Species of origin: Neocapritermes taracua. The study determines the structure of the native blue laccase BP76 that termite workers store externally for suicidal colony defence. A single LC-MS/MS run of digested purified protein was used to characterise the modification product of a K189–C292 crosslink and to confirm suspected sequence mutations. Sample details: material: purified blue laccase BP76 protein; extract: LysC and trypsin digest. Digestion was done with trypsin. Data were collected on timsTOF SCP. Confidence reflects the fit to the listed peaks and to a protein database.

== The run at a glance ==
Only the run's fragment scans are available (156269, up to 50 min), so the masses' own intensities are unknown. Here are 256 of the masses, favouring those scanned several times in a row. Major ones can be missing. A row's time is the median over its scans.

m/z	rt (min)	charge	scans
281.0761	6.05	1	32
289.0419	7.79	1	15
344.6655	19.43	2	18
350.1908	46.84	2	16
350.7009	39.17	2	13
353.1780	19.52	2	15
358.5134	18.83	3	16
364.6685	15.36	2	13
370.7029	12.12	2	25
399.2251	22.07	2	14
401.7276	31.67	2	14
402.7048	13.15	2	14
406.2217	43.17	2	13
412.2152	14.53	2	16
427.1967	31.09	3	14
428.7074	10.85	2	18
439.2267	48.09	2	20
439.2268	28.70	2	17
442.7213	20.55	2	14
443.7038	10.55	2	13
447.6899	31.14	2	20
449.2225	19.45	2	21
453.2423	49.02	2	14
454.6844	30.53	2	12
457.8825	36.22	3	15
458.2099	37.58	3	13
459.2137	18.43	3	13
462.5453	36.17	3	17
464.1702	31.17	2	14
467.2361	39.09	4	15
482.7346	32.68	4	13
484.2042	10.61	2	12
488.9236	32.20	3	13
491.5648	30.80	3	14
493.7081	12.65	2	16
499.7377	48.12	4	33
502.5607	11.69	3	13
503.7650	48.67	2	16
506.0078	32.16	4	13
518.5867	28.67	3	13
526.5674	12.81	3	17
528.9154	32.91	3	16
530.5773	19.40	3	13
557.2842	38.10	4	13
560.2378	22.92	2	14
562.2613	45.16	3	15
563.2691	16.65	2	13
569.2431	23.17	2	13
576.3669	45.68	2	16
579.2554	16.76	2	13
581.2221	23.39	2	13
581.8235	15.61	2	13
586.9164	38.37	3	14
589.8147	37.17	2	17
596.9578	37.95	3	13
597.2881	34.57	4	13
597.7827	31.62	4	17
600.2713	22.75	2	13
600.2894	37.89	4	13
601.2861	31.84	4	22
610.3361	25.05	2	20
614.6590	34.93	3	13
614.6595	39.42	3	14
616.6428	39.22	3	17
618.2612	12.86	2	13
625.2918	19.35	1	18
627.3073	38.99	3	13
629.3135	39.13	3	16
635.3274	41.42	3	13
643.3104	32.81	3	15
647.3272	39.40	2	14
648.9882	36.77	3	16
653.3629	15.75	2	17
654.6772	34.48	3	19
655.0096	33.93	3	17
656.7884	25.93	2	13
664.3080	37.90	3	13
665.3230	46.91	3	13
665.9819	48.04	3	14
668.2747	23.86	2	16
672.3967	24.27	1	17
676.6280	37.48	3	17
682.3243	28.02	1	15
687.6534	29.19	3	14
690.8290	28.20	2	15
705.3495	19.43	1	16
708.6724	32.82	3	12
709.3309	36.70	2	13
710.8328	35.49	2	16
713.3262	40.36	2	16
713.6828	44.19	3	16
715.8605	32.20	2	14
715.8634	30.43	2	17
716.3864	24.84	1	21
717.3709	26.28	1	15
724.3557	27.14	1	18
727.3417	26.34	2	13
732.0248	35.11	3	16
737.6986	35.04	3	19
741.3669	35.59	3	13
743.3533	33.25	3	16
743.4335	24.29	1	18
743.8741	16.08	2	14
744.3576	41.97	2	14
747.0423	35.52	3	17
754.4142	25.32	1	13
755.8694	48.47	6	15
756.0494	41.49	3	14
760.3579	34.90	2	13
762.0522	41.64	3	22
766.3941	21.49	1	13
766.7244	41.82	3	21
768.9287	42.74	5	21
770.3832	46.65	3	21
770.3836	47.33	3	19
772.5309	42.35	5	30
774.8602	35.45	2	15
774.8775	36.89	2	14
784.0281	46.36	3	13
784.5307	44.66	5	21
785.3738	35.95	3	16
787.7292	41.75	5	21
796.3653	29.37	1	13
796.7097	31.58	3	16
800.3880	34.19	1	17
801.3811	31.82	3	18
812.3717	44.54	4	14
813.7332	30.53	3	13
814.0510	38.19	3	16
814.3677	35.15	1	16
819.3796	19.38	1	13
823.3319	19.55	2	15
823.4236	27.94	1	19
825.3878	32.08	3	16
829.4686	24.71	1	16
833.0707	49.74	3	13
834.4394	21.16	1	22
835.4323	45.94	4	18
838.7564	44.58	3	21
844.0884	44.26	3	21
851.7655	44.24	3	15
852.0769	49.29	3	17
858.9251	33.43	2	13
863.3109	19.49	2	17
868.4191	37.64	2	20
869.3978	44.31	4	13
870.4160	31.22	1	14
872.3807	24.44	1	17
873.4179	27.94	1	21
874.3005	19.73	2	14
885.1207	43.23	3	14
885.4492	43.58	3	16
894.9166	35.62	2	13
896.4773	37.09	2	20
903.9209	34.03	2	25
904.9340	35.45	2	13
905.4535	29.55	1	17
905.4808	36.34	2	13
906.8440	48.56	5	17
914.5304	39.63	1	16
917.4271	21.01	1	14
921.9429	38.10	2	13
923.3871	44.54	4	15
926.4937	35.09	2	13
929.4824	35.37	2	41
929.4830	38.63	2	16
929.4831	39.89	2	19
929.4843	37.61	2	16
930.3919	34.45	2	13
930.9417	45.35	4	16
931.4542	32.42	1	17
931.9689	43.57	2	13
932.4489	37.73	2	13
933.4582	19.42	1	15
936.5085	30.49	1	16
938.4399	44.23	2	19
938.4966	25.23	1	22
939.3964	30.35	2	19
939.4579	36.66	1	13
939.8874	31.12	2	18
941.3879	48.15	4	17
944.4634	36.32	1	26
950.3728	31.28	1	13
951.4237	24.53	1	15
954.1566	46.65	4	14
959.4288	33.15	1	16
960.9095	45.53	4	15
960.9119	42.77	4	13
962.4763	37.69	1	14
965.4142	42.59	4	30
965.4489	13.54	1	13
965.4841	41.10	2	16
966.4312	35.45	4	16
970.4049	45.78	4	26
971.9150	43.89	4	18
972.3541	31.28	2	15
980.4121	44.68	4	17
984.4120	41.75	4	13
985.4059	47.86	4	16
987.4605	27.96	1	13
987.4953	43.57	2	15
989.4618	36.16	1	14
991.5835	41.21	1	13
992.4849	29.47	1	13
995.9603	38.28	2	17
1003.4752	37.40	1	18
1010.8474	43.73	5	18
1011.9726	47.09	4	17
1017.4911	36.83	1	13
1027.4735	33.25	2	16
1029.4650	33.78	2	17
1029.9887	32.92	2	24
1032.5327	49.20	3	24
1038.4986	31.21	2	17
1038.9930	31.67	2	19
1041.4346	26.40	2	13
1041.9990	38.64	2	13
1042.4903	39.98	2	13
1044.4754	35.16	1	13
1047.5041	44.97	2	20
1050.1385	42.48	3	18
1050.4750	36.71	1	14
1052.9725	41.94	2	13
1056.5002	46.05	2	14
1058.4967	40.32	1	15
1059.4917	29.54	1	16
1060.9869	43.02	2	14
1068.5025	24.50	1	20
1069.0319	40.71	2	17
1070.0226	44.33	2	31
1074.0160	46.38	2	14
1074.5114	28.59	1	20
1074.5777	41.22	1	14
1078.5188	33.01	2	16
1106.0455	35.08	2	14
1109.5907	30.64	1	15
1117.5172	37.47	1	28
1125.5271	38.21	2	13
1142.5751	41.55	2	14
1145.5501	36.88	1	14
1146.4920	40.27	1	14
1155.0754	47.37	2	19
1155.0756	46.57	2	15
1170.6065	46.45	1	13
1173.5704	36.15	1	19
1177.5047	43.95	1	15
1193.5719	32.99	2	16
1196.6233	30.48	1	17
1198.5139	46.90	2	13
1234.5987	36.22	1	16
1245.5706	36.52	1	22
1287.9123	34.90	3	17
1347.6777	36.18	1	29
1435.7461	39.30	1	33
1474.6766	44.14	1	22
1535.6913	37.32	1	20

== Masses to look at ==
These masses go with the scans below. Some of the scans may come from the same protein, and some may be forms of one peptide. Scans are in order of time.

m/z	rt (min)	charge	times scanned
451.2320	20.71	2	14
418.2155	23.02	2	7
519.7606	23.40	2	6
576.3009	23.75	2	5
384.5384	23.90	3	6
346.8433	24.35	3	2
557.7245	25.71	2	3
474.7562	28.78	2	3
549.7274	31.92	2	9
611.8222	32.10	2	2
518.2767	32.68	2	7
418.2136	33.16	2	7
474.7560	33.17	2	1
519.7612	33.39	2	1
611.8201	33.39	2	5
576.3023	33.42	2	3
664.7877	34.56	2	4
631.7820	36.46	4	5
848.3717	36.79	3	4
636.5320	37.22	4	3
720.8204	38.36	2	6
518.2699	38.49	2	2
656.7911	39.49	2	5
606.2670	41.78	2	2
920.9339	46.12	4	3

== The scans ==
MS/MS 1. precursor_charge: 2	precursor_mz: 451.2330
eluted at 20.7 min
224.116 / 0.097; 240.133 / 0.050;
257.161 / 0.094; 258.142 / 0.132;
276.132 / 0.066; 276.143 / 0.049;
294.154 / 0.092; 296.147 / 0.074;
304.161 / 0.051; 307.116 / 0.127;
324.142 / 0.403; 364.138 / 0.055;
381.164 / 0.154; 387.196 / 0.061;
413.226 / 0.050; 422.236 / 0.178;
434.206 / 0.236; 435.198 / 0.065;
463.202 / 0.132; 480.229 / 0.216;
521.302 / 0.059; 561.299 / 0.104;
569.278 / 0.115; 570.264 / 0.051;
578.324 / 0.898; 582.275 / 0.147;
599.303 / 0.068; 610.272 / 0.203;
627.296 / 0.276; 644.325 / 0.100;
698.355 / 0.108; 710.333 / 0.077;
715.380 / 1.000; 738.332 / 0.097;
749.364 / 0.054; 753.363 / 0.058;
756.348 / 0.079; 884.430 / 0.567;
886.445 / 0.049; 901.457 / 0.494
Annotation:
ion	m/z
y3 +FQK	422.236
y4 +V	521.302
y5 +G	578.324
y6 +H	715.380
b2 +WH	324.142
b3 +G	381.164
b4 +V	480.229
b5 +F	627.296
y2-NH3	258.142
y5-NH3	561.299
y6-NH3	698.355
b6-NH3	738.332
a2	296.147
a5	599.303
parent	901.457
internal-FQ	276.132
internal-HGV	294.154
internal-GVF	304.161
Leading candidate: WHGVFQK
Est. probability: 0.99
Other contenders: none found
Source protein: Laccase BP76 (A0A0S3AND7, Neocapritermes taracua)

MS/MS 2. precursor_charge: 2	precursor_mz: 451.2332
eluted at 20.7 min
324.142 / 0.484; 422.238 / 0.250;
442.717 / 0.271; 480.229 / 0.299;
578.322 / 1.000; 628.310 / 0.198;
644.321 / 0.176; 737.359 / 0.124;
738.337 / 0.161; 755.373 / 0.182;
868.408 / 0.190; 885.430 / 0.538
The same precursor as scan 1 and at about the same time. Shared peaks include that scan's b2, b4, y3 and y5.
Annotation:
ion	m/z
y3 +FQK	422.238
y5 +GV	578.322
b2 +WH	324.142
b4 +GV	480.229
b6 +FQ	755.373
b6-H2O	737.359
b6-NH3	738.337
parent-NH3^2	442.717
Leading candidate: WHGVFQK
Est. probability: 0.80
Other contenders: none found
Source protein: Laccase BP76 (A0A0S3AND7, Neocapritermes taracua), if the peptide is right

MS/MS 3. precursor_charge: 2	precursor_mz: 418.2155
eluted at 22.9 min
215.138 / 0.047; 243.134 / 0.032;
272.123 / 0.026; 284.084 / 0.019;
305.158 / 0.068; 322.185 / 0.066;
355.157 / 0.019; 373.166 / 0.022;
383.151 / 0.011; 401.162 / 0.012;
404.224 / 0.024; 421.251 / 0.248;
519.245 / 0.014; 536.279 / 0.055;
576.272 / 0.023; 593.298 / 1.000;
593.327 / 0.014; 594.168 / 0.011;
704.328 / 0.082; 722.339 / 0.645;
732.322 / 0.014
Annotation:
ion	m/z
y2 +FR	322.185
y3 +V	421.251
y4 +D	536.279
y5 +G	593.298
y6 +E	722.339
b2 +LE	243.134
y2-NH3	305.158
y3-NH3	404.224
y5-NH3	576.272
y6-H2O	704.328
a2	215.138
internal-GDV	272.123
internal-EGDV	401.162
Leading candidate: LEGDVFR
Est. probability: 0.99
Other contenders: none found
Source protein: Laccase BP76 (A0A0S3AND7, Neocapritermes taracua)

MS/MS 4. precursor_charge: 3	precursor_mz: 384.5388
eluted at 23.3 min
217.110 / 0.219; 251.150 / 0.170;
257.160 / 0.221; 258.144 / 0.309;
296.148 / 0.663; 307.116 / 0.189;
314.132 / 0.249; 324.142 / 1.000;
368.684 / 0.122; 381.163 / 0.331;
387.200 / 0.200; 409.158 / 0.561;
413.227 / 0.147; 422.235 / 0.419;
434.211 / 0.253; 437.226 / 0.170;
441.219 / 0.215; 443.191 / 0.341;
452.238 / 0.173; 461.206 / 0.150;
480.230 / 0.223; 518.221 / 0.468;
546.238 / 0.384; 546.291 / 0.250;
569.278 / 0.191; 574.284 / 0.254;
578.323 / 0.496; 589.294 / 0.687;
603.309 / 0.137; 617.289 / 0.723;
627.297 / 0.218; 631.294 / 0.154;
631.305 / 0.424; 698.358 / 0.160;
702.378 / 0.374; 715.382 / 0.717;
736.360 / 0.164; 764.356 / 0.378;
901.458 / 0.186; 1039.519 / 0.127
Compared with scan 1, the neutral mass is about 250.14 Da heavier. Recurring here: that scan's y3, y5 and y6. Shifted by that mass: that scan's b2 to 574.284 (b4 here), b3 to 631.305 (b5 here).
Annotation:
ion	m/z
y3 +FQK	422.235
y5 +GV	578.323
y6 +H	715.382
y7 +W	901.458
b2 +IH	251.150
b3 +W	437.226
b4 +H	574.284
b5 +G	631.305
y2-H2O	257.160
y2-NH3	258.144
y6-NH3	698.358
a4	546.291
a5	603.309
internal-WHG	381.163
internal-HGVF	441.219
internal-WHGV	480.230
internal-HWHG	518.221
Leading candidate: IHWHGVFQK
Est. probability: 0.99
Other contenders: none found
Source protein: Laccase BP76 (A0A0S3AND7, Neocapritermes taracua)

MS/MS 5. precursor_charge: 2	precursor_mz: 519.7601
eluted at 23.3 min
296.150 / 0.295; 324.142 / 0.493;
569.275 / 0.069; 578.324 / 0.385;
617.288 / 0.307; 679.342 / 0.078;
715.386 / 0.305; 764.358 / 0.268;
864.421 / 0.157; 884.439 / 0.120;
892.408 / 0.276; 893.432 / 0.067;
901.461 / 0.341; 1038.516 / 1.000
Against scan 4, this peptide measures about 113.09 Da lighter. Recurring here: that scan's y5, y6 and y7. Moved by the same mass: scan 4's b3 to 324.142 (b2 here).
Annotation:
ion	m/z
y5	578.324
y6 +H	715.386
y7 +W	901.461
b2 +HW	324.142
b5 +HGV	617.288
b6 +F	764.358
b7 +Q	892.408
y7-NH3	884.439
a2	296.150
a7	864.421
parent	1038.516
Leading candidate: HWHGVFQK
Est. probability: 0.99
Other contenders: none found
Source protein: Laccase BP76 (A0A0S3AND7, Neocapritermes taracua)

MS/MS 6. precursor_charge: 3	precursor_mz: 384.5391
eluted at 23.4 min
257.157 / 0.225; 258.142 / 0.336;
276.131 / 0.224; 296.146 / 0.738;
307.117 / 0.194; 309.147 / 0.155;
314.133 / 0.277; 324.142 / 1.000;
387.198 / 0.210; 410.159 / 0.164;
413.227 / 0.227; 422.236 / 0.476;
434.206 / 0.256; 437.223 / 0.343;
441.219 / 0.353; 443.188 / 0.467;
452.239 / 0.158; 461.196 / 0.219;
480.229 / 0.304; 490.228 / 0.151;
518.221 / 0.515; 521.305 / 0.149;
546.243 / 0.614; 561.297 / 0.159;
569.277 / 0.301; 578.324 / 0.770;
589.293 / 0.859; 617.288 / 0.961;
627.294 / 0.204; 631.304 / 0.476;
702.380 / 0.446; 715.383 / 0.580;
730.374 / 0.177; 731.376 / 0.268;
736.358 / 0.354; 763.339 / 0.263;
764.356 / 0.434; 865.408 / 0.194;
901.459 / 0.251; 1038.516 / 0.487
The same precursor as scan 4 and at about the same time. Shared peaks include that scan's b3, b5, y3, y5, y6 and y7.
Annotation:
ion	m/z
y3 +FQK	422.236
y4 +V	521.305
y5 +G	578.324
y6 +H	715.383
y7 +W	901.459
y8 +H	1038.516
b3 +IHW	437.223
b5 +HG	631.304
b6 +V	730.374
y2-H2O	257.157
y2-NH3	258.142
y5-NH3	561.297
a6	702.380
internal-HGVF	441.219
internal-HWH	461.196
internal-WHGV	480.229
internal-HWHG	518.221
Leading candidate: IHWHGVFQK
Est. probability: 0.99
Other contenders: none found
Source protein: Laccase BP76 (A0A0S3AND7, Neocapritermes taracua)

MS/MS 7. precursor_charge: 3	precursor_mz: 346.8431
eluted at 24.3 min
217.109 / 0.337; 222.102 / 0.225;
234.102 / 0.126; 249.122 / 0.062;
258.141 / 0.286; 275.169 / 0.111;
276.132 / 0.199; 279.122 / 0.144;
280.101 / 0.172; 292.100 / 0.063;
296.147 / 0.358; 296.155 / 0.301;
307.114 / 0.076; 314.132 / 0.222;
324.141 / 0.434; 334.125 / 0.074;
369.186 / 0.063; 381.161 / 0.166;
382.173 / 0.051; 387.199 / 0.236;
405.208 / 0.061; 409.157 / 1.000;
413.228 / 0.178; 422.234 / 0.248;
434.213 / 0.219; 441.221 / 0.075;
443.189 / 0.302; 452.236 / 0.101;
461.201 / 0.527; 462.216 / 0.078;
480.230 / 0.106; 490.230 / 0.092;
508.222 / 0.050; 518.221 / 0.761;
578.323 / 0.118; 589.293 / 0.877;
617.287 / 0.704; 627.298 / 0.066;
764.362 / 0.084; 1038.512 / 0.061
The same neutral mass as scan 5, in a different charge state. Shared peaks include that scan's b2, b5, b6 and y5.
Annotation:
ion	m/z
y2 +QK	275.169
y3 +F	422.234
y5 +GV	578.323
b2 +HW	324.141
b3 +H	461.201
b4 +G	518.221
b5 +V	617.287
b6 +F	764.362
y2-NH3	258.141
y3-NH3	405.208
b3-H2O	443.189
b3-H2O^2	222.102
a2	296.147
a4	490.230
a5	589.293
parent	1038.512
internal-FQ	276.132
internal-WHG	381.161
internal-HGVF	441.221
internal-WHGV	480.230
Leading candidate: HWHGVFQK
Est. probability: 0.98
Other contenders: none found
Source protein: Laccase BP76 (A0A0S3AND7, Neocapritermes taracua)

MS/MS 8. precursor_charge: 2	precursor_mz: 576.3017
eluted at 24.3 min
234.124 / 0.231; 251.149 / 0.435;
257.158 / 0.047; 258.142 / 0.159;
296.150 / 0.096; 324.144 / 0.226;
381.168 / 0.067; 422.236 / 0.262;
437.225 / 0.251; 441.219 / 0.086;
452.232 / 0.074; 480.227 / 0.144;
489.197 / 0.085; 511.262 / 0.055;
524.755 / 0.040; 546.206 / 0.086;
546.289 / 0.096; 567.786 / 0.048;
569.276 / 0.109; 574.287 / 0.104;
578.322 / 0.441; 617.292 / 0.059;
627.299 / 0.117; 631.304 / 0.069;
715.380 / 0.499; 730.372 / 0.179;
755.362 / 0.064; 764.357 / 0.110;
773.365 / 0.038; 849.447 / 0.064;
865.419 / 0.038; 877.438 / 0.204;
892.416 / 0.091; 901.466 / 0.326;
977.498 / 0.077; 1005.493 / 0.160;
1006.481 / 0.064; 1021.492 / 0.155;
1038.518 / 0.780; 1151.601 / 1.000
Same neutral mass as scan 4, in a different charge state. The peaks in common include scan 4's b2, b3, b4, b5, y3, y5, y6 and y7.
Annotation:
ion	m/z
y3 +FQK	422.236
y5 +GV	578.322
y6 +H	715.380
y7 +W	901.466
y8 +H	1038.518
b2 +IH	251.149
b3 +W	437.225
b4 +H	574.287
b5 +G	631.304
b6 +V	730.372
b7 +F	877.438
b8 +Q	1005.493
y2-H2O	257.158
y2-NH3	258.142
y8-NH3	1021.492
a4	546.289
a7	849.447
a8	977.498
parent-NH3^2	567.786
parent	1151.601
internal-HW-CO	296.150
internal-HW	324.144
internal-HGVF	441.219
internal-WHGV	480.227
Leading candidate: IHWHGVFQK
Est. probability: 0.99
Other contenders: none found
Source protein: Laccase BP76 (A0A0S3AND7, Neocapritermes taracua)

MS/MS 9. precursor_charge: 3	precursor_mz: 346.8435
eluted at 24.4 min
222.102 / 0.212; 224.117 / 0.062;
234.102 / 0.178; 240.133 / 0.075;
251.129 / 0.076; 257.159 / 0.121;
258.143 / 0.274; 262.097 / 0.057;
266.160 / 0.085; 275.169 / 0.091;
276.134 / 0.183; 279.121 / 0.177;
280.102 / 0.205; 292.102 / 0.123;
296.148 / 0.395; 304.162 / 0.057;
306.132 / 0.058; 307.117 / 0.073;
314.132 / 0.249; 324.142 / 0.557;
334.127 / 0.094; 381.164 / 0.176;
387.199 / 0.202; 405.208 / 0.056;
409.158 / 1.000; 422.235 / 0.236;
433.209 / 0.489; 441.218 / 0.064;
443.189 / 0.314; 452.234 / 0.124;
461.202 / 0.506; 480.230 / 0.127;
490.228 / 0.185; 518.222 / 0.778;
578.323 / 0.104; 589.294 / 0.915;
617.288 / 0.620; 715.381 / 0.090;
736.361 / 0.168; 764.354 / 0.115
The same precursor as scan 7 and at about the same time. Recurring here: scan 7's b2, b3, b4, b5, b6, y2, y3 and y5.
Annotation:
ion	m/z
y2 +QK	275.169
y3 +F	422.235
y5 +GV	578.323
y6 +H	715.381
b2 +HW	324.142
b3 +H	461.202
b4 +G	518.222
b5 +V	617.288
b6 +F	764.354
y2-H2O	257.159
y2-NH3	258.143
y3-NH3	405.208
b2-H2O	306.132
b3-H2O	443.189
a2	296.148
a3	433.209
a4	490.228
a5	589.294
a6	736.361
internal-FQ	276.134
internal-GVF	304.162
internal-WHG	381.164
internal-HGVF	441.218
internal-WHGV	480.230
Leading candidate: HWHGVFQK
Est. probability: 0.98
Other contenders: none found
Source protein: Laccase BP76 (A0A0S3AND7, Neocapritermes taracua)

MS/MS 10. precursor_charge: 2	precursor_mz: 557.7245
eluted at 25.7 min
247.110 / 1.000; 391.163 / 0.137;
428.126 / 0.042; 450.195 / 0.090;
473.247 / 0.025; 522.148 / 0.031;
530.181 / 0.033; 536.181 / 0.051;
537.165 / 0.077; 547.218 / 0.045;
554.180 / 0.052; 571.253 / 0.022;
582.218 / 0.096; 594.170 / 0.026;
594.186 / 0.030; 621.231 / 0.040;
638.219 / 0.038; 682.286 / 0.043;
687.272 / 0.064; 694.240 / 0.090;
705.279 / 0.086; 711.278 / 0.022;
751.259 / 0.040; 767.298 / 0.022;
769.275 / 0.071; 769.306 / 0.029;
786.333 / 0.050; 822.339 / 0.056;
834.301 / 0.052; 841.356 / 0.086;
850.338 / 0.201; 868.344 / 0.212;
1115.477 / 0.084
Annotation:
ion	m/z
y2 +PM	247.110
b4	450.195
b7 +M[Oxidation]DG	769.275
b8 +V	868.344
b6-H2O	694.240
b7-CH4SO	705.279
b7-H2O	751.259
b8-H2O	850.338
Leading candidate: GTQYM[Oxidation]DGVPM
Est. probability: 0.55
Other contenders: none found
Source protein: Laccase BP76 (A0A0S3AND7, Neocapritermes taracua), if the peptide is right

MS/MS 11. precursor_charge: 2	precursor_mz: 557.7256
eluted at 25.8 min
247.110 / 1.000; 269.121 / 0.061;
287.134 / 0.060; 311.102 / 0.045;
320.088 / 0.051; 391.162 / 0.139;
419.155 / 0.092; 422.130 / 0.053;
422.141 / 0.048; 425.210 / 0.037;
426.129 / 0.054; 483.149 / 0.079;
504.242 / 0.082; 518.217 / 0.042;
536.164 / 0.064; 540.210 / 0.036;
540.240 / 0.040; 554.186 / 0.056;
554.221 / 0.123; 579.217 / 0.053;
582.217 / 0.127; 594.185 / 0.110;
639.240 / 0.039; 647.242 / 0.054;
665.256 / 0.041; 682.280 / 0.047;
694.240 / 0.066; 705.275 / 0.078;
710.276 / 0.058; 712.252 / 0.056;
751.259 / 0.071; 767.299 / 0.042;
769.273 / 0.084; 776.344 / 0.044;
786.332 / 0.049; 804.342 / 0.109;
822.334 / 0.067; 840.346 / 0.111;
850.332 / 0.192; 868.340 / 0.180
Annotation:
ion	m/z
y2 +PM	247.110
y5 +DGV	518.217
y6 +M[Oxidation]	665.256
b3 +GTQ	287.134
b6 +YM[Oxidation]D	712.252
b7 +G	769.273
b8 +V	868.340
y6-H2O	647.242
b3-H2O	269.121
b5-H2O	579.217
b6-H2O	694.240
b7-CH4SO	705.275
b7-H2O	751.259
b8-CH4SO	804.342
b8-H2O	850.332
a8	840.346
internal-YM[Oxidation]	311.102
internal-M[Oxidation]DG	320.088
internal-M[Oxidation]DGV	419.155
internal-YM[Oxidation]D	426.129
internal-YM[Oxidation]DG	483.149
internal-TQYM[Oxidation]	540.210
internal-QYM[Oxidation]D	554.186
Leading candidate: GTQYM[Oxidation]DGVPM
Est. probability: 0.99
Other contenders: none found
Source protein: Laccase BP76 (A0A0S3AND7, Neocapritermes taracua)

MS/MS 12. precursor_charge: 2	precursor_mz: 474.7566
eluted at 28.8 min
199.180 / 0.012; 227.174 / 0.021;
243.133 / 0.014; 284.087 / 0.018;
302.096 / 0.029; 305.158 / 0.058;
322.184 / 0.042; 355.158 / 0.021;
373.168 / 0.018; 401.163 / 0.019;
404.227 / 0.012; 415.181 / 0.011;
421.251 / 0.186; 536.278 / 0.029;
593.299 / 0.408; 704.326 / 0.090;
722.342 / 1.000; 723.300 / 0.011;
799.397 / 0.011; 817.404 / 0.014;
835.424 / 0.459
Compared with scan 3, the neutral mass is about 113.08 Da heavier. Recurring here: scan 3's y2, y3, y4, y5 and y6.
Annotation:
ion	m/z
y2 +FR	322.184
y3 +V	421.251
y4 +D	536.278
y5 +G	593.299
y6 +E	722.342
y7 +L	835.424
b2 +IL	227.174
y2-NH3	305.158
y3-NH3	404.227
y6-H2O	704.326
a2	199.180
internal-LE	243.133
internal-EGD-H2O	284.087
internal-EGD	302.096
internal-EGDV	401.163
internal-LEGD	415.181
Leading candidate: ILEGDVFR
Est. probability: 0.99
Other contenders: none found
Source protein: Laccase BP76 (A0A0S3AND7, Neocapritermes taracua)

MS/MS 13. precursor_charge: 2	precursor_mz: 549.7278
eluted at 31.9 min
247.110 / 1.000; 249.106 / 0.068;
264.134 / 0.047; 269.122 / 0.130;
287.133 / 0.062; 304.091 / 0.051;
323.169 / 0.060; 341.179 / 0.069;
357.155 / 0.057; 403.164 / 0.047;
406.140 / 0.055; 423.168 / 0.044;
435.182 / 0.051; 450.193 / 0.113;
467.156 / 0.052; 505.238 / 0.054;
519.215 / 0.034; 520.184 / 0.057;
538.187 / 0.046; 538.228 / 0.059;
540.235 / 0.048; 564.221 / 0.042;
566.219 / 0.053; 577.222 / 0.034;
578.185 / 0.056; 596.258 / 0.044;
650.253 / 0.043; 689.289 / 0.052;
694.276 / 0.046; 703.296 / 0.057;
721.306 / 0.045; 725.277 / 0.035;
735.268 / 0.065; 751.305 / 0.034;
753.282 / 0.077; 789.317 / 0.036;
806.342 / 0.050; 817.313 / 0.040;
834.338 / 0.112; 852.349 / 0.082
Compared with scan 11, this peptide measures about 16.00 Da lighter. Shared peaks include scan 11's b3 and y2. Shifted by that mass: that scan's b7 to 753.282, b8 to 852.349.
Annotation:
ion	m/z
y2 +PM	247.110
b3 +GTQ	287.133
b4 +Y	450.193
b7 +MDG	753.282
b8 +V	852.349
b3-H2O	269.122
b7-H2O	735.268
b8-H2O	834.338
internal-MDGV	403.164
internal-QYM	423.168
internal-YMDG	467.156
Leading candidate: GTQYMDGVPM
Est. probability: 0.75
Other contenders: none found
Source protein: Laccase BP76 (A0A0S3AND7, Neocapritermes taracua), if the peptide is right

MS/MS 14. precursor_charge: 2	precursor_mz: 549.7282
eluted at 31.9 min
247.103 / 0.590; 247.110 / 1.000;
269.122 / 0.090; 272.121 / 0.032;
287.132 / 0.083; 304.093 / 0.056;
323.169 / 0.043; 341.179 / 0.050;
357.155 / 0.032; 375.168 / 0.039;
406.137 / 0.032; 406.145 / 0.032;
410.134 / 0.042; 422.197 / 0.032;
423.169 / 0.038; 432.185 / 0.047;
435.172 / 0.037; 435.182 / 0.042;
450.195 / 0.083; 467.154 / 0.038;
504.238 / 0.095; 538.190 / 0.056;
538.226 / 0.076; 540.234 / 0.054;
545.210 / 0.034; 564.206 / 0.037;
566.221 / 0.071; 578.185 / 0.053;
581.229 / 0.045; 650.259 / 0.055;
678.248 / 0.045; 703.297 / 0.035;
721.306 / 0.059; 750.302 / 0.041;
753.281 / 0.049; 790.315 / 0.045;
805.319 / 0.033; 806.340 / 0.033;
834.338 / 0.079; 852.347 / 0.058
Relative to scan 11, the neutral mass is about 15.99 Da lighter. The peaks in common include scan 11's b3 and y2. Shifted by that mass: that scan's b7 to 753.281, b8 to 852.347.
Annotation:
ion	m/z
y2 +PM	247.110
b3 +GTQ	287.132
b4 +Y	450.195
b5 +M	581.229
b7 +DG	753.281
b8 +V	852.347
b3-H2O	269.122
b4-H2O	432.185
b5-NH3	564.206
b6-H2O	678.248
b8-H2O	834.338
a4	422.197
internal-DGV	272.121
internal-MDG	304.093
internal-YMD	410.134
internal-QYM	423.169
internal-YMDG	467.154
internal-QYMD	538.190
Leading candidate: GTQYMDGVPM
Est. probability: 0.99
Other contenders: none found
Source protein: Laccase BP76 (A0A0S3AND7, Neocapritermes taracua)

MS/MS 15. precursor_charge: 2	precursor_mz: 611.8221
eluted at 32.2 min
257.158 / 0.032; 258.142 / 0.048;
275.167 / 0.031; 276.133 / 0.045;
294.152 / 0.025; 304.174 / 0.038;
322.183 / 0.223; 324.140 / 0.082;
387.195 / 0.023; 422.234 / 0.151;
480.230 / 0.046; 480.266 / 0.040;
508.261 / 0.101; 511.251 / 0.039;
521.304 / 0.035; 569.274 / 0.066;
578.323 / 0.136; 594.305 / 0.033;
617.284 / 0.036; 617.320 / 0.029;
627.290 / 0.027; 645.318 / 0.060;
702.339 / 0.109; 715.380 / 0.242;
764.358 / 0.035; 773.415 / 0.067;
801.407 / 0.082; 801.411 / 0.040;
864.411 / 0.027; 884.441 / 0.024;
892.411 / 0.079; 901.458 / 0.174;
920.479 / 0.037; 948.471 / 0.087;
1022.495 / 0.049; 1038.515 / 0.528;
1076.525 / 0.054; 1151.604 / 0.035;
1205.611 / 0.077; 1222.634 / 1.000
Relative to scan 6, the neutral mass is about 71.03 Da heavier. The peaks in common include that scan's y3, y4, y5, y6, y7 and y8. Shifted by that mass: that scan's b3 to 508.261 (b4 here), b5 to 702.339 (b6 here), b6 to 801.411 (b7 here).
Annotation:
ion	m/z
y2 +QK	275.167
y3 +F	422.234
y4 +V	521.304
y5 +G	578.323
y6 +H	715.380
y7 +W	901.458
y8 +H	1038.515
y9 +I	1151.604
b3 +AIH	322.183
b4 +W	508.261
b5 +H	645.318
b6 +G	702.339
b7 +V	801.411
b8 +F	948.471
b9 +Q	1076.525
y2-H2O	257.158
y2-NH3	258.142
y8-NH3^2	511.251
b3-H2O	304.174
a4	480.266
a5	617.320
a7	773.415
a8	920.479
parent	1222.634
internal-FQ	276.133
internal-HGV	294.152
internal-HW	324.140
internal-WHGV	480.230
Leading candidate: AIHWHGVFQK
Est. probability: 0.99
Other contenders: none found
Source protein: Laccase BP76 (A0A0S3AND7, Neocapritermes taracua)

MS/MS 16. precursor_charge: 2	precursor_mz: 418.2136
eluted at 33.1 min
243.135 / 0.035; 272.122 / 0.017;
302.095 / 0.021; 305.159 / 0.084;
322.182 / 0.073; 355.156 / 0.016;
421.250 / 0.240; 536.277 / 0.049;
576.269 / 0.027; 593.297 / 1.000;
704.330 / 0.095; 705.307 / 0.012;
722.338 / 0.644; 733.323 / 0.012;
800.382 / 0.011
Same precursor as scan 3, but 10 min later. Recurring here: scan 3's y2, y3, y4, y5 and y6.
Annotation:
ion	m/z
y2 +FR	322.182
y3 +V	421.250
y4 +D	536.277
y5 +G	593.297
y6 +E	722.338
y2-NH3	305.159
y5-NH3	576.269
y6-H2O	704.330
y6-NH3	705.307
internal-GDV	272.122
internal-EGD	302.095
Leading candidate: LEGDVFR
Est. probability: 0.99
Other contenders: none found
Source protein: Laccase BP76 (A0A0S3AND7, Neocapritermes taracua)

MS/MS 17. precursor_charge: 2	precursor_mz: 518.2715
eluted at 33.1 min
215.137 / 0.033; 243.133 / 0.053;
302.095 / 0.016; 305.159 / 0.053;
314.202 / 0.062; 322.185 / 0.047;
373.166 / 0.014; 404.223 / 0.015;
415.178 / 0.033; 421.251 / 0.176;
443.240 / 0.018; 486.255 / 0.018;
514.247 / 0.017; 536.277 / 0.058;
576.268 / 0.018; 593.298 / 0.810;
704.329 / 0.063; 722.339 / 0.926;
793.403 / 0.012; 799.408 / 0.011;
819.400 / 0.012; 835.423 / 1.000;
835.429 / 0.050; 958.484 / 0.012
Relative to scan 12, this peptide measures about 87.03 Da heavier. The peaks in common include scan 12's y2, y3, y4, y5, y6 and y7. Shifted by that mass: scan 12's b2 to 314.202 (b3 here).
Annotation:
ion	m/z
y2 +FR	322.185
y3 +V	421.251
y4 +D	536.277
y5 +G	593.298
y6 +E	722.339
y7 +L	835.429
b3 +SIL	314.202
b4 +E	443.240
y2-NH3	305.159
y3-NH3	404.223
y5-NH3	576.268
y6-H2O	704.329
internal-LE-CO	215.137
internal-LE	243.133
internal-EGD	302.095
internal-LEGD	415.178
Leading candidate: SILEGDVFR
Est. probability: 0.99
Other contenders: none found
Source protein: Laccase BP76 (A0A0S3AND7, Neocapritermes taracua)

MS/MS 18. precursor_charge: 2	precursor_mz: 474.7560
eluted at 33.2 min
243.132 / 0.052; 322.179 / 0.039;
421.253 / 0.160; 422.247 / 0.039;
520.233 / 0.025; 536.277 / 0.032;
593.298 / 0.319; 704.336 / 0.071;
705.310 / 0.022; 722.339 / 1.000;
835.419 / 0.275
Same precursor as scan 12, but 4 min later. Shared peaks include scan 12's y3, y4, y5, y6 and y7.
Annotation:
ion	m/z
y3 +VFR	421.253
y4 +D	536.277
y5 +G	593.298
y6 +E	722.339
y7 +L	835.419
y6-NH3	705.310
internal-LE	243.132
Leading candidate: ILEGDVFR
Est. probability: 0.99
Other contenders: none found
Source protein: Laccase BP76 (A0A0S3AND7, Neocapritermes taracua)

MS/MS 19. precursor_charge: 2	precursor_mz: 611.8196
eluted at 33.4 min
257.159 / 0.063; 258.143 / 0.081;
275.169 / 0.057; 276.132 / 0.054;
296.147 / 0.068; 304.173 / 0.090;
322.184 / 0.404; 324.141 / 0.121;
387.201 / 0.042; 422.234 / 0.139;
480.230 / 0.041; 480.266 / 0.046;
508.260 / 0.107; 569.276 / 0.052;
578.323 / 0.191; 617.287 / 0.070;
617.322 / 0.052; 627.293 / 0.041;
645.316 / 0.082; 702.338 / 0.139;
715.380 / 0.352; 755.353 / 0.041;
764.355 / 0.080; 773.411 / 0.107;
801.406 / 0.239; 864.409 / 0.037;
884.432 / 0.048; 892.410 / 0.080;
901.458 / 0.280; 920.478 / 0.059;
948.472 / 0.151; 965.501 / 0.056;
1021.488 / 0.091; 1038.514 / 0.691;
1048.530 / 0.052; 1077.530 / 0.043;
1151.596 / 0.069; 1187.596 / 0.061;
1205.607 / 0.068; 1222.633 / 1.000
The same precursor as scan 15. Recurring here: that scan's b8, y2, y3, y5, y6, y7, y8 and y9.
Annotation:
ion	m/z
y2 +QK	275.169
y3 +F	422.234
y5 +GV	578.323
y6 +H	715.380
y7 +W	901.458
y8 +H	1038.514
y9 +I	1151.596
b3 +AIH	322.184
b4 +W	508.260
b5 +H	645.316
b6 +G	702.338
b7 +V	801.406
b8 +F	948.472
y2-H2O	257.159
y2-NH3	258.143
y7-NH3	884.432
y8-NH3	1021.488
b3-H2O	304.173
a4	480.266
a5	617.322
a7	773.411
a8	920.478
parent	1222.633
internal-FQ	276.132
internal-HW-CO	296.147
internal-HW	324.141
internal-WHGV	480.230
Leading candidate: AIHWHGVFQK
Est. probability: 0.99
Other contenders: none found
Source protein: Laccase BP76 (A0A0S3AND7, Neocapritermes taracua)

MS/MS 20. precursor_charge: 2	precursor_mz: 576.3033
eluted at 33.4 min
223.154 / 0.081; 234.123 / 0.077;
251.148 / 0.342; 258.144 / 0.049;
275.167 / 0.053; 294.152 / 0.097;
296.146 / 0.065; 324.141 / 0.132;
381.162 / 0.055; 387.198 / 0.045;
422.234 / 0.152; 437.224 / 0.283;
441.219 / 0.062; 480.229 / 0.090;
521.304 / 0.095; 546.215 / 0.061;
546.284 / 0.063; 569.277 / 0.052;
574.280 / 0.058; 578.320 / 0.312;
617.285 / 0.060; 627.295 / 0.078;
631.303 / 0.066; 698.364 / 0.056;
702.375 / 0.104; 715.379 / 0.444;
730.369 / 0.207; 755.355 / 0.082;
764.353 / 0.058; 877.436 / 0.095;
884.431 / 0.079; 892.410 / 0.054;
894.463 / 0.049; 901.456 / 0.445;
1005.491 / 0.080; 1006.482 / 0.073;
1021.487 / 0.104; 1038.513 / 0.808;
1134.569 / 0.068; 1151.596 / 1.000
Same neutral mass as scan 4, at another charge, but 10 min later. Recurring here: scan 4's b2, b3, b4, b5, y3, y5, y6 and y7.
Annotation:
ion	m/z
y2 +QK	275.167
y3 +F	422.234
y4 +V	521.304
y5 +G	578.320
y6 +H	715.379
y7 +W	901.456
y8 +H	1038.513
b2 +IH	251.148
b3 +W	437.224
b4 +H	574.280
b5 +G	631.303
b6 +V	730.369
b7 +F	877.436
b8 +Q	1005.491
y2-NH3	258.144
y7-NH3	884.431
y8-NH3	1021.487
a2	223.154
a4	546.284
a6	702.375
parent	1151.596
internal-HGV	294.152
internal-HW-CO	296.146
internal-HW	324.141
internal-WHG	381.162
internal-HGVF	441.219
internal-WHGV	480.229
Leading candidate: IHWHGVFQK
Est. probability: 0.99
Other contenders: none found
Source protein: Laccase BP76 (A0A0S3AND7, Neocapritermes taracua)

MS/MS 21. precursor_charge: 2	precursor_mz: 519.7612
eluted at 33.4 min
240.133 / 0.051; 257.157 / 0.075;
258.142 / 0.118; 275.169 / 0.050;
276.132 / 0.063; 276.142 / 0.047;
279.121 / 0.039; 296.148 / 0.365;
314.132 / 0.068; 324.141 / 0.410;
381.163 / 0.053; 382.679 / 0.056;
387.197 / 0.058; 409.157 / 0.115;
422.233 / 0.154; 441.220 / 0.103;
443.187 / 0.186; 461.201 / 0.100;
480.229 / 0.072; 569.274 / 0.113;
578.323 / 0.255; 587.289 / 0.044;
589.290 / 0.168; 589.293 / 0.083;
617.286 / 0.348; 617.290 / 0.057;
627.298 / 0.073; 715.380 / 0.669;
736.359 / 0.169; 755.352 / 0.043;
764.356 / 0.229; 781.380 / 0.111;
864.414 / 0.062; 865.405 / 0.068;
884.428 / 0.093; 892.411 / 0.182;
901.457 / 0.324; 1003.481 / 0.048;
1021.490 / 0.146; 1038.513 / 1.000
The same neutral mass as scan 7, at another charge, but 9 min later. Shared peaks include scan 7's b2, b3, b5, b6, y2, y3 and y5.
Annotation:
ion	m/z
y2 +QK	275.169
y3 +F	422.233
y5 +GV	578.323
y6 +H	715.380
y7 +W	901.457
b2 +HW	324.141
b3 +H	461.201
b5 +GV	617.290
b6 +F	764.356
b6^2	382.679
b7 +Q	892.411
y2-H2O	257.157
y2-NH3	258.142
y7-NH3	884.428
b3-H2O	443.187
a2	296.148
a5	589.293
a6	736.359
a7	864.414
parent	1038.513
internal-FQ	276.132
internal-WHG	381.163
internal-HGVF	441.220
internal-WHGV	480.229
Leading candidate: HWHGVFQK
Est. probability: 0.99
Other contenders: none found
Source protein: Laccase BP76 (A0A0S3AND7, Neocapritermes taracua)

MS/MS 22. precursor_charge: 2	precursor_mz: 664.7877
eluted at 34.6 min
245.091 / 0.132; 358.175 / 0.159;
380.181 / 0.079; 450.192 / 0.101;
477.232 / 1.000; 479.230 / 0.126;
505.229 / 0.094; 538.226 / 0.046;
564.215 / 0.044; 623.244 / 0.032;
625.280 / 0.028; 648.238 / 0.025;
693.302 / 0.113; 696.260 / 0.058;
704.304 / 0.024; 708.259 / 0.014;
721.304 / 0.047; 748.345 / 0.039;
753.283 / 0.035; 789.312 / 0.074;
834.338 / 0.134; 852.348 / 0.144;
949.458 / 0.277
Against scan 14, the neutral mass is about 230.12 Da heavier. Recurring here: scan 14's b4, b7 and b8. Moved by the same mass: that scan's y2 to 477.232 (y4 here).
Annotation:
ion	m/z
y3 +M[Oxidation]LT	380.181
y4 +P	477.232
y7 +DGV	748.345
b4	450.192
b6 +MD	696.260
b7 +G	753.283
b8 +V	852.348
b8-H2O	834.338
internal-PM[Oxidation]	245.091
internal-PM[Oxidation]L	358.175
Leading candidate: GTQYMDGVPM[Oxidation]LT
Est. probability: 0.99
Other contenders: none found
Source protein: Laccase BP76 (A0A0S3AND7, Neocapritermes taracua)

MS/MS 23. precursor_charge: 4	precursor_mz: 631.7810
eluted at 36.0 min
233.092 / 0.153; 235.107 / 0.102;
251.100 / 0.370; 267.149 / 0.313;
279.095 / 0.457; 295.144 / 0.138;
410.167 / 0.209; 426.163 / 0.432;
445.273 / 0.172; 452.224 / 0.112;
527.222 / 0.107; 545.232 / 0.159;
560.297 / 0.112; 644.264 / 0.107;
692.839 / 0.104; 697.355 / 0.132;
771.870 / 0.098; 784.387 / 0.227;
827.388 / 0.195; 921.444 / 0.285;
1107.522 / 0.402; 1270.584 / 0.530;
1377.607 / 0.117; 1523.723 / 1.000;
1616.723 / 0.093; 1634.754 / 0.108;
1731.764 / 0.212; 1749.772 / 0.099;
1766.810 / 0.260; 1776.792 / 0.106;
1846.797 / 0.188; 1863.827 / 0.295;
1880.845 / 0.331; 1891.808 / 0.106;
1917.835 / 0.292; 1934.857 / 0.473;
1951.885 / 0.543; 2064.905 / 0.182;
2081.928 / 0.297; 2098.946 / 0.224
Annotation:
ion	m/z
y4	445.273
y5 +D	560.297
y6 +H	697.355
y7 +S	784.387
y8 +H	921.444
y9 +W	1107.522
y10 +Y	1270.584
y13 +GT[Dehydrated]L	1523.723
y15 +NE	1766.810
y16 +N	1880.845
y17 +A	1951.885
y18 +F	2098.946
b2 +YD	279.095
b3 +F	426.163
b5 +FA	644.264
y8-H2O^2	452.224
y14-H2O	1634.754
y15-NH3	1749.772
y16-NH3	1863.827
y17-NH3	1934.857
y18-NH3	2081.928
a2	251.100
internal-DFF	410.167
Leading candidate: YDFFANNEGT[Dehydrated]LYWHSHDGLQK
Est. probability: 0.50
Other contenders: YDFFANNE[Dehydrated]GTLYWHSHDGLQK, 0.35
The site of the modification is ambiguous.
Source protein: Laccase BP76 (A0A0S3AND7, Neocapritermes taracua)

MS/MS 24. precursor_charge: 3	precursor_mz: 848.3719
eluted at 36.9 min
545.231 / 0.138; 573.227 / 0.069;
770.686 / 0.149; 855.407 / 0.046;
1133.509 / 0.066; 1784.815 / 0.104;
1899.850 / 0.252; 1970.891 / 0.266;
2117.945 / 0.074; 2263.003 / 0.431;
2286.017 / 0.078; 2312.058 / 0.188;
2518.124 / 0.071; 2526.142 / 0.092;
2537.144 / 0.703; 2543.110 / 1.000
Annotation:
ion	m/z
y15	1784.815
y16 +N[Deamidated]	1899.850
y17 +A	1970.891
y18 +F	2117.945
b4	573.227
a4	545.231
parent	2543.110
Leading candidate: YDFFAN[Deamidated]NEGTLYWHSHDGLQK
Est. probability: 0.25
Other contenders: YDFFANNEGTLYWHSHDGLQ[Deamidated]K, 0.15; YDFFANN[Deamidated]EGTLYWHSHDGLQK, 0.10
The site of the modification is ambiguous.
Source protein: Laccase BP76 (A0A0S3AND7, Neocapritermes taracua), if the peptide is right

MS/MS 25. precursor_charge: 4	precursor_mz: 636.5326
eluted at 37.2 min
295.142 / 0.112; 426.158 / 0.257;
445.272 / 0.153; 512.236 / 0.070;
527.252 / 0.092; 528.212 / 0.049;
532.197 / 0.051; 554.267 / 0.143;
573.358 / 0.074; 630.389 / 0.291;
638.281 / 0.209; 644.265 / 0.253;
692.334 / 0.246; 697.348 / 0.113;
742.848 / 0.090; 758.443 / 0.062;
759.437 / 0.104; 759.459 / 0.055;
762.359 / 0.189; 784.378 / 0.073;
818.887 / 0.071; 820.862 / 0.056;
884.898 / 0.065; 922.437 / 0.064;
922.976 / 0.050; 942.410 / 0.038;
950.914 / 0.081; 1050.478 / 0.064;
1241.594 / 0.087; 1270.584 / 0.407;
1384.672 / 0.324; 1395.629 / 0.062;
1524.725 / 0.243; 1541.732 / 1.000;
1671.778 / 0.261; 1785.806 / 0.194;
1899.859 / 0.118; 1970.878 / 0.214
Annotation:
ion	m/z
y4	445.272
y9^2	554.267
y10 +Y	1270.584
y11^2 +L	692.334
y13 +GT	1541.732
b3 +YDF	426.158
b5 +FA	644.265
y13-H2O^2	762.359
y18-NH3^2	1050.478
internal-FF	295.142
Leading candidate: YDFFANNEGTLYWHSHDGLQK at M+1
Est. probability: 0.40
Other contenders: YDFFANN[Deamidated]EGTLYWHSHDGLQK, 0.30; YDFFAN[Deamidated]NEGTLYWHSHDGLQK, 0.20
Source protein: Laccase BP76 (A0A0S3AND7, Neocapritermes taracua)

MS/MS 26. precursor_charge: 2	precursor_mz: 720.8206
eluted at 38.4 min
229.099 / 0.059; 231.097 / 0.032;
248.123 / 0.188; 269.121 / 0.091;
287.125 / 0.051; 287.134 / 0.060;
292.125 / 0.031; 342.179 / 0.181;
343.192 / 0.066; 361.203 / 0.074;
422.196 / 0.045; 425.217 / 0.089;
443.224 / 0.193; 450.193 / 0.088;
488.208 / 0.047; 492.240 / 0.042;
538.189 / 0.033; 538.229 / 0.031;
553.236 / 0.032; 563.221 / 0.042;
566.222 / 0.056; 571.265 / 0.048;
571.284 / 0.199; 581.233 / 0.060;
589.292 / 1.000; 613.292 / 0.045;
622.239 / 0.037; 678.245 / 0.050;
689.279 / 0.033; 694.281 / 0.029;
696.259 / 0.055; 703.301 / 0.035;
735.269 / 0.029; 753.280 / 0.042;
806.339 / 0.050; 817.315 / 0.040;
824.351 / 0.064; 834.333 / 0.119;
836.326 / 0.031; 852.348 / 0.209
Compared with scan 14, the neutral mass is about 342.18 Da heavier. The peaks in common include that scan's b3, b4, b5, b7 and b8. Shifted by that mass: that scan's y2 to 589.292 (y5 here).
Annotation:
ion	m/z
y2 +TQ	248.123
y3 +L	361.203
y4 +M	492.240
y5 +P	589.292
b3 +GTQ	287.134
b4 +Y	450.193
b5 +M	581.233
b6 +D	696.259
b7 +G	753.280
b8 +V	852.348
y2-NH3	231.097
y3-H2O	343.192
y5-H2O	571.284
b3-H2O	269.121
b5-H2O	563.221
b6-H2O	678.245
b7-H2O	735.269
b8-H2O	834.333
a4	422.196
a5	553.236
a8	824.351
internal-PM	229.099
internal-QY	292.125
internal-PML	342.179
internal-QYMD	538.189
Leading candidate: GTQYMDGVPMLTQ
Est. probability: 0.99
Other contenders: none found
Source protein: Laccase BP76 (A0A0S3AND7, Neocapritermes taracua)

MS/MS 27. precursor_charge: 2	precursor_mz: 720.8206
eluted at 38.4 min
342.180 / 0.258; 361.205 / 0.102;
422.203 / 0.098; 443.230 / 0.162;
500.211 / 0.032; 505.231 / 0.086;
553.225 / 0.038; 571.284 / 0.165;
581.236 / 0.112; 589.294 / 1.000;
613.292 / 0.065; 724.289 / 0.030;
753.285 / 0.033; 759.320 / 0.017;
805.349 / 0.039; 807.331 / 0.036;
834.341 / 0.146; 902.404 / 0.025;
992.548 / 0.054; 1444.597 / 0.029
The same precursor as scan 26 and at about the same time. Recurring here: that scan's b5, b7, y3 and y5.
Annotation:
ion	m/z
y3 +LTQ	361.205
y5 +PM	589.294
b5	581.236
b7 +DG	753.285
y5-H2O	571.284
b8-H2O	834.341
internal-PMLT	443.230
Leading candidate: GTQYMDGVPMLTQ
Est. probability: 0.85
Other contenders: none found
Source protein: Laccase BP76 (A0A0S3AND7, Neocapritermes taracua)

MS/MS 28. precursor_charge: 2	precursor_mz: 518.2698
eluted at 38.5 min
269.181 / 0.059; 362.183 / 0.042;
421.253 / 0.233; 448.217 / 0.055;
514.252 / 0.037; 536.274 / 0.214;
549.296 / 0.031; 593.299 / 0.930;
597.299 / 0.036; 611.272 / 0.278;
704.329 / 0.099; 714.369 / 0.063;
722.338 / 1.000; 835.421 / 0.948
The same precursor as scan 17, but 5 min later. Shared peaks include scan 17's y3, y4, y5, y6 and y7.
Annotation:
ion	m/z
y3 +VFR	421.253
y4 +D	536.274
y5 +G	593.299
y6 +E	722.338
y7 +L	835.421
b7	714.369
y6-H2O	704.329
Leading candidate: SILEGDVFR
Est. probability: 0.99
Other contenders: none found
Source protein: Laccase BP76 (A0A0S3AND7, Neocapritermes taracua)

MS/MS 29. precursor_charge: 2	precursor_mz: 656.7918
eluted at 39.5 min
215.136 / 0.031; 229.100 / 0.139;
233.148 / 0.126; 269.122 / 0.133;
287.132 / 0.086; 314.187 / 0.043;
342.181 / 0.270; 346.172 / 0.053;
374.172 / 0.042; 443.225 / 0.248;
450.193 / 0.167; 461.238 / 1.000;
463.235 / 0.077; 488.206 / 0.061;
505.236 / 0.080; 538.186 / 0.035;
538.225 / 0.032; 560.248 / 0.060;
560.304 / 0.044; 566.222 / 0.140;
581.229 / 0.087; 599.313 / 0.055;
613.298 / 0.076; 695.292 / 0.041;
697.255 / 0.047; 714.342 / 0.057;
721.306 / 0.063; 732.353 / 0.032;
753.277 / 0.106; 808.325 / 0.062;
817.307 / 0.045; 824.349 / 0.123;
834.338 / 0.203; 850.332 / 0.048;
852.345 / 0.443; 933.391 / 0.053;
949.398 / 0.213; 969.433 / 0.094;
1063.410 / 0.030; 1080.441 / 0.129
Relative to scan 22, the neutral mass is about 15.99 Da lighter. The peaks in common include scan 22's b4, b7 and b8. Shifted by that mass: that scan's y4 to 461.238, y7 to 732.353.
Annotation:
ion	m/z
y2 +LT	233.148
y4 +PM	461.238
y5 +V	560.304
y7 +DG	732.353
b3 +GTQ	287.132
b4 +Y	450.193
b5 +M	581.229
b7 +DG	753.277
b8 +V	852.345
b9 +P	949.398
b10 +M	1080.441
y2-H2O	215.136
y3-H2O	346.172
y4-H2O	443.225
y6-H2O	599.313
y7-H2O	714.342
b3-H2O	269.122
b8-H2O	834.338
b10-NH3	1063.410
a8	824.349
internal-PM	229.100
internal-PML	342.181
internal-QYMD	538.186
Leading candidate: GTQYMDGVPMLT
Est. probability: 0.99
Other contenders: none found
Source protein: Laccase BP76 (A0A0S3AND7, Neocapritermes taracua)

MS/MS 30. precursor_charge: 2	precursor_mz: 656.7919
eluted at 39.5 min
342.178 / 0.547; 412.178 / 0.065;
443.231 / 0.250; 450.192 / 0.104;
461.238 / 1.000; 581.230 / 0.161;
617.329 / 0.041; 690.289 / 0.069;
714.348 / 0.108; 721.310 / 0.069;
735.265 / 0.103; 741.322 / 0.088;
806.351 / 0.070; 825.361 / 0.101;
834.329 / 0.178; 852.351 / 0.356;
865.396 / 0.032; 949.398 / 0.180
Same precursor as scan 29 and at about the same time. Shared peaks include scan 29's b4, b5, b8, b9 and y4.
Annotation:
ion	m/z
y4	461.238
y6 +GV	617.329
b4	450.192
b5 +M	581.230
b8 +DGV	852.351
b9 +P	949.398
y4-H2O	443.231
y7-H2O	714.348
b7-H2O	735.265
b8-H2O	834.329
internal-PML	342.178
Leading candidate: GTQYMDGVPMLT
Est. probability: 0.90
Other contenders: none found
Source protein: Laccase BP76 (A0A0S3AND7, Neocapritermes taracua)

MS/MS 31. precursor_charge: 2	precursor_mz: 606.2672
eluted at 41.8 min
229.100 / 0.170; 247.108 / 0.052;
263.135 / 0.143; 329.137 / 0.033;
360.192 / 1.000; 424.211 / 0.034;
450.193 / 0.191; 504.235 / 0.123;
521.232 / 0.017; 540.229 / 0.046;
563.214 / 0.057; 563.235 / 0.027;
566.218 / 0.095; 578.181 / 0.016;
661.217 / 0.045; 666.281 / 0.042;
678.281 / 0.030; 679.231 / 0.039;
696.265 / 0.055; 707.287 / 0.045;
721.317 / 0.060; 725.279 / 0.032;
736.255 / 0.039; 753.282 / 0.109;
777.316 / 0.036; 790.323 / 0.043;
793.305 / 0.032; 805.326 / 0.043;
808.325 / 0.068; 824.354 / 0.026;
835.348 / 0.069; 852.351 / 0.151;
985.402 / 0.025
Relative to scan 29, the neutral mass is about 101.05 Da lighter. Recurring here: scan 29's b4, b7 and b8. Shifted by that mass: that scan's y4 to 360.192 (y3 here).
Annotation:
ion	m/z
y2 +ML	263.135
y3 +P	360.192
b4	450.193
b6 +MD	696.265
b7 +G	753.282
b8 +V	852.351
b5-H2O	563.214
b6-NH3	679.231
b7-NH3	736.255
a8	824.354
internal-PM	229.100
Leading candidate: GTQYMDGVPML
Est. probability: 0.75
Other contenders: none found
Source protein: Laccase BP76 (A0A0S3AND7, Neocapritermes taracua), if the peptide is right

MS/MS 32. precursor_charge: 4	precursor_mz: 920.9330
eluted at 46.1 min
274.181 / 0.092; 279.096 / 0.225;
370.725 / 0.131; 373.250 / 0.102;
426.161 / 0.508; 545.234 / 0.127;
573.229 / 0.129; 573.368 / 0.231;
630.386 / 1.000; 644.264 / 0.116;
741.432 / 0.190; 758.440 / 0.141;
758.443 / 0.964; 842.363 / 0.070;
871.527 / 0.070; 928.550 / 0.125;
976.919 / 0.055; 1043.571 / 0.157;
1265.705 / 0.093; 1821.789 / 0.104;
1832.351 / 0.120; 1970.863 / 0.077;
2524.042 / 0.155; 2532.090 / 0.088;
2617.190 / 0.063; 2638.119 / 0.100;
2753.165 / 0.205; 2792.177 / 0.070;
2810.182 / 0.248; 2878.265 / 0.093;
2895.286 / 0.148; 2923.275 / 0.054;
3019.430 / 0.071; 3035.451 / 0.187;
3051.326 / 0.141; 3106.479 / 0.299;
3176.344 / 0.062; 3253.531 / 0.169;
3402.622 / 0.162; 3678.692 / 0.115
Annotation:
ion	m/z
y2 +VR	274.181
y3 +V	373.250
y5 +SI	573.368
y6 +G	630.386
y7 +Q	758.443
y8 +I	871.527
y9 +G	928.550
y10 +D	1043.571
y30	3402.622
b2 +YD	279.096
b3 +F	426.161
b4 +F	573.229
b5 +A	644.264
b21^3	842.363
b22 +L	2638.119
b23 +D	2753.165
b24 +G	2810.182
b25 +I	2923.275
b26 +Q	3051.326
y7-H2O^2	370.725
y27-H2O	3019.430
b24-H2O	2792.177
a4	545.234
a25	2895.286
Leading candidate: YDFFANNEGTLYWHSHDGLQ[Deamidated]KLDGIQGSIVVR
Est. probability: 0.30
Other contenders: YDFFANN[Deamidated]EGTLYWHSHDGLQKLDGIQGSIVVR, 0.25; YDFFAN[Deamidated]NEGTLYWHSHDGLQKLDGIQGSIVVR, 0.20; YDFFANNEGTLYWHSHDGLQKLDGIQGSIVVR at M+1, 0.10
Source protein: Laccase BP76 (A0A0S3AND7, Neocapritermes taracua)

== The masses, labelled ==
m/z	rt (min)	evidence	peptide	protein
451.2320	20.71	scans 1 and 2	WHGVFQK	Laccase BP76 (A0A0S3AND7)
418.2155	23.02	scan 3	LEGDVFR	Laccase BP76 (A0A0S3AND7)
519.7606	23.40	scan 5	HWHGVFQK	Laccase BP76 (A0A0S3AND7)
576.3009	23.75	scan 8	IHWHGVFQK	Laccase BP76 (A0A0S3AND7)
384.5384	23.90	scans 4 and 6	IHWHGVFQK	Laccase BP76 (A0A0S3AND7)
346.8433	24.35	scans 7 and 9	HWHGVFQK	Laccase BP76 (A0A0S3AND7)
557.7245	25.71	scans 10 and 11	GTQYM[Oxidation]DGVPM	Laccase BP76 (A0A0S3AND7)
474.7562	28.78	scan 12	ILEGDVFR	Laccase BP76 (A0A0S3AND7)
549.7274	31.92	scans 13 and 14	GTQYMDGVPM	Laccase BP76 (A0A0S3AND7)
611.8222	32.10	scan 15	AIHWHGVFQK	Laccase BP76 (A0A0S3AND7)
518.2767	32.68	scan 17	SILEGDVFR	Laccase BP76 (A0A0S3AND7)
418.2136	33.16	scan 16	LEGDVFR	Laccase BP76 (A0A0S3AND7)
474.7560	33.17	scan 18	ILEGDVFR	Laccase BP76 (A0A0S3AND7)
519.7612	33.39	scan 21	HWHGVFQK	Laccase BP76 (A0A0S3AND7)
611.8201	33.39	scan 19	AIHWHGVFQK	Laccase BP76 (A0A0S3AND7)
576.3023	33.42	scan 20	IHWHGVFQK	Laccase BP76 (A0A0S3AND7)
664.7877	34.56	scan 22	GTQYMDGVPM[Oxidation]LT	Laccase BP76 (A0A0S3AND7)
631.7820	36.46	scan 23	YDFFANNEGT[Dehydrated]LYWHSHDGLQK (site uncertain)	Laccase BP76 (A0A0S3AND7)
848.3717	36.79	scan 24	YDFFAN[Deamidated]NEGTLYWHSHDGLQK (only a guess)	Laccase BP76 (A0A0S3AND7), if the peptide is right
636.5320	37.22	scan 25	YDFFANNEGTLYWHSHDGLQK at M+1 (modification uncertain)	Laccase BP76 (A0A0S3AND7)
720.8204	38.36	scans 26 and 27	GTQYMDGVPMLTQ	Laccase BP76 (A0A0S3AND7)
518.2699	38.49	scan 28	SILEGDVFR	Laccase BP76 (A0A0S3AND7)
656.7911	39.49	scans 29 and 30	GTQYMDGVPMLT	Laccase BP76 (A0A0S3AND7)
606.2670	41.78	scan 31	GTQYMDGVPML (uncertain)	Laccase BP76 (A0A0S3AND7), if the peptide is right
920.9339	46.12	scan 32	YDFFANNEGTLYWHSHDGLQ[Deamidated]KLDGIQGSIVVR (modification uncertain)	Laccase BP76 (A0A0S3AND7)

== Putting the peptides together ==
- Scans 1, 3, 4, 5, 6, 7, 8, 9, 11, 12, 14, 15, 16, 17, 18, 19, 20, 21, 22, 23, 25, 26, 27, 28, 29, 30 and 32: 12 peptides of Laccase BP76 (A0A0S3AND7, Neocapritermes taracua). These scans cover residues 136-158 and 160-200 of its 657 residues. Scans 2, 10, 13, 24 and 31 may belong here too.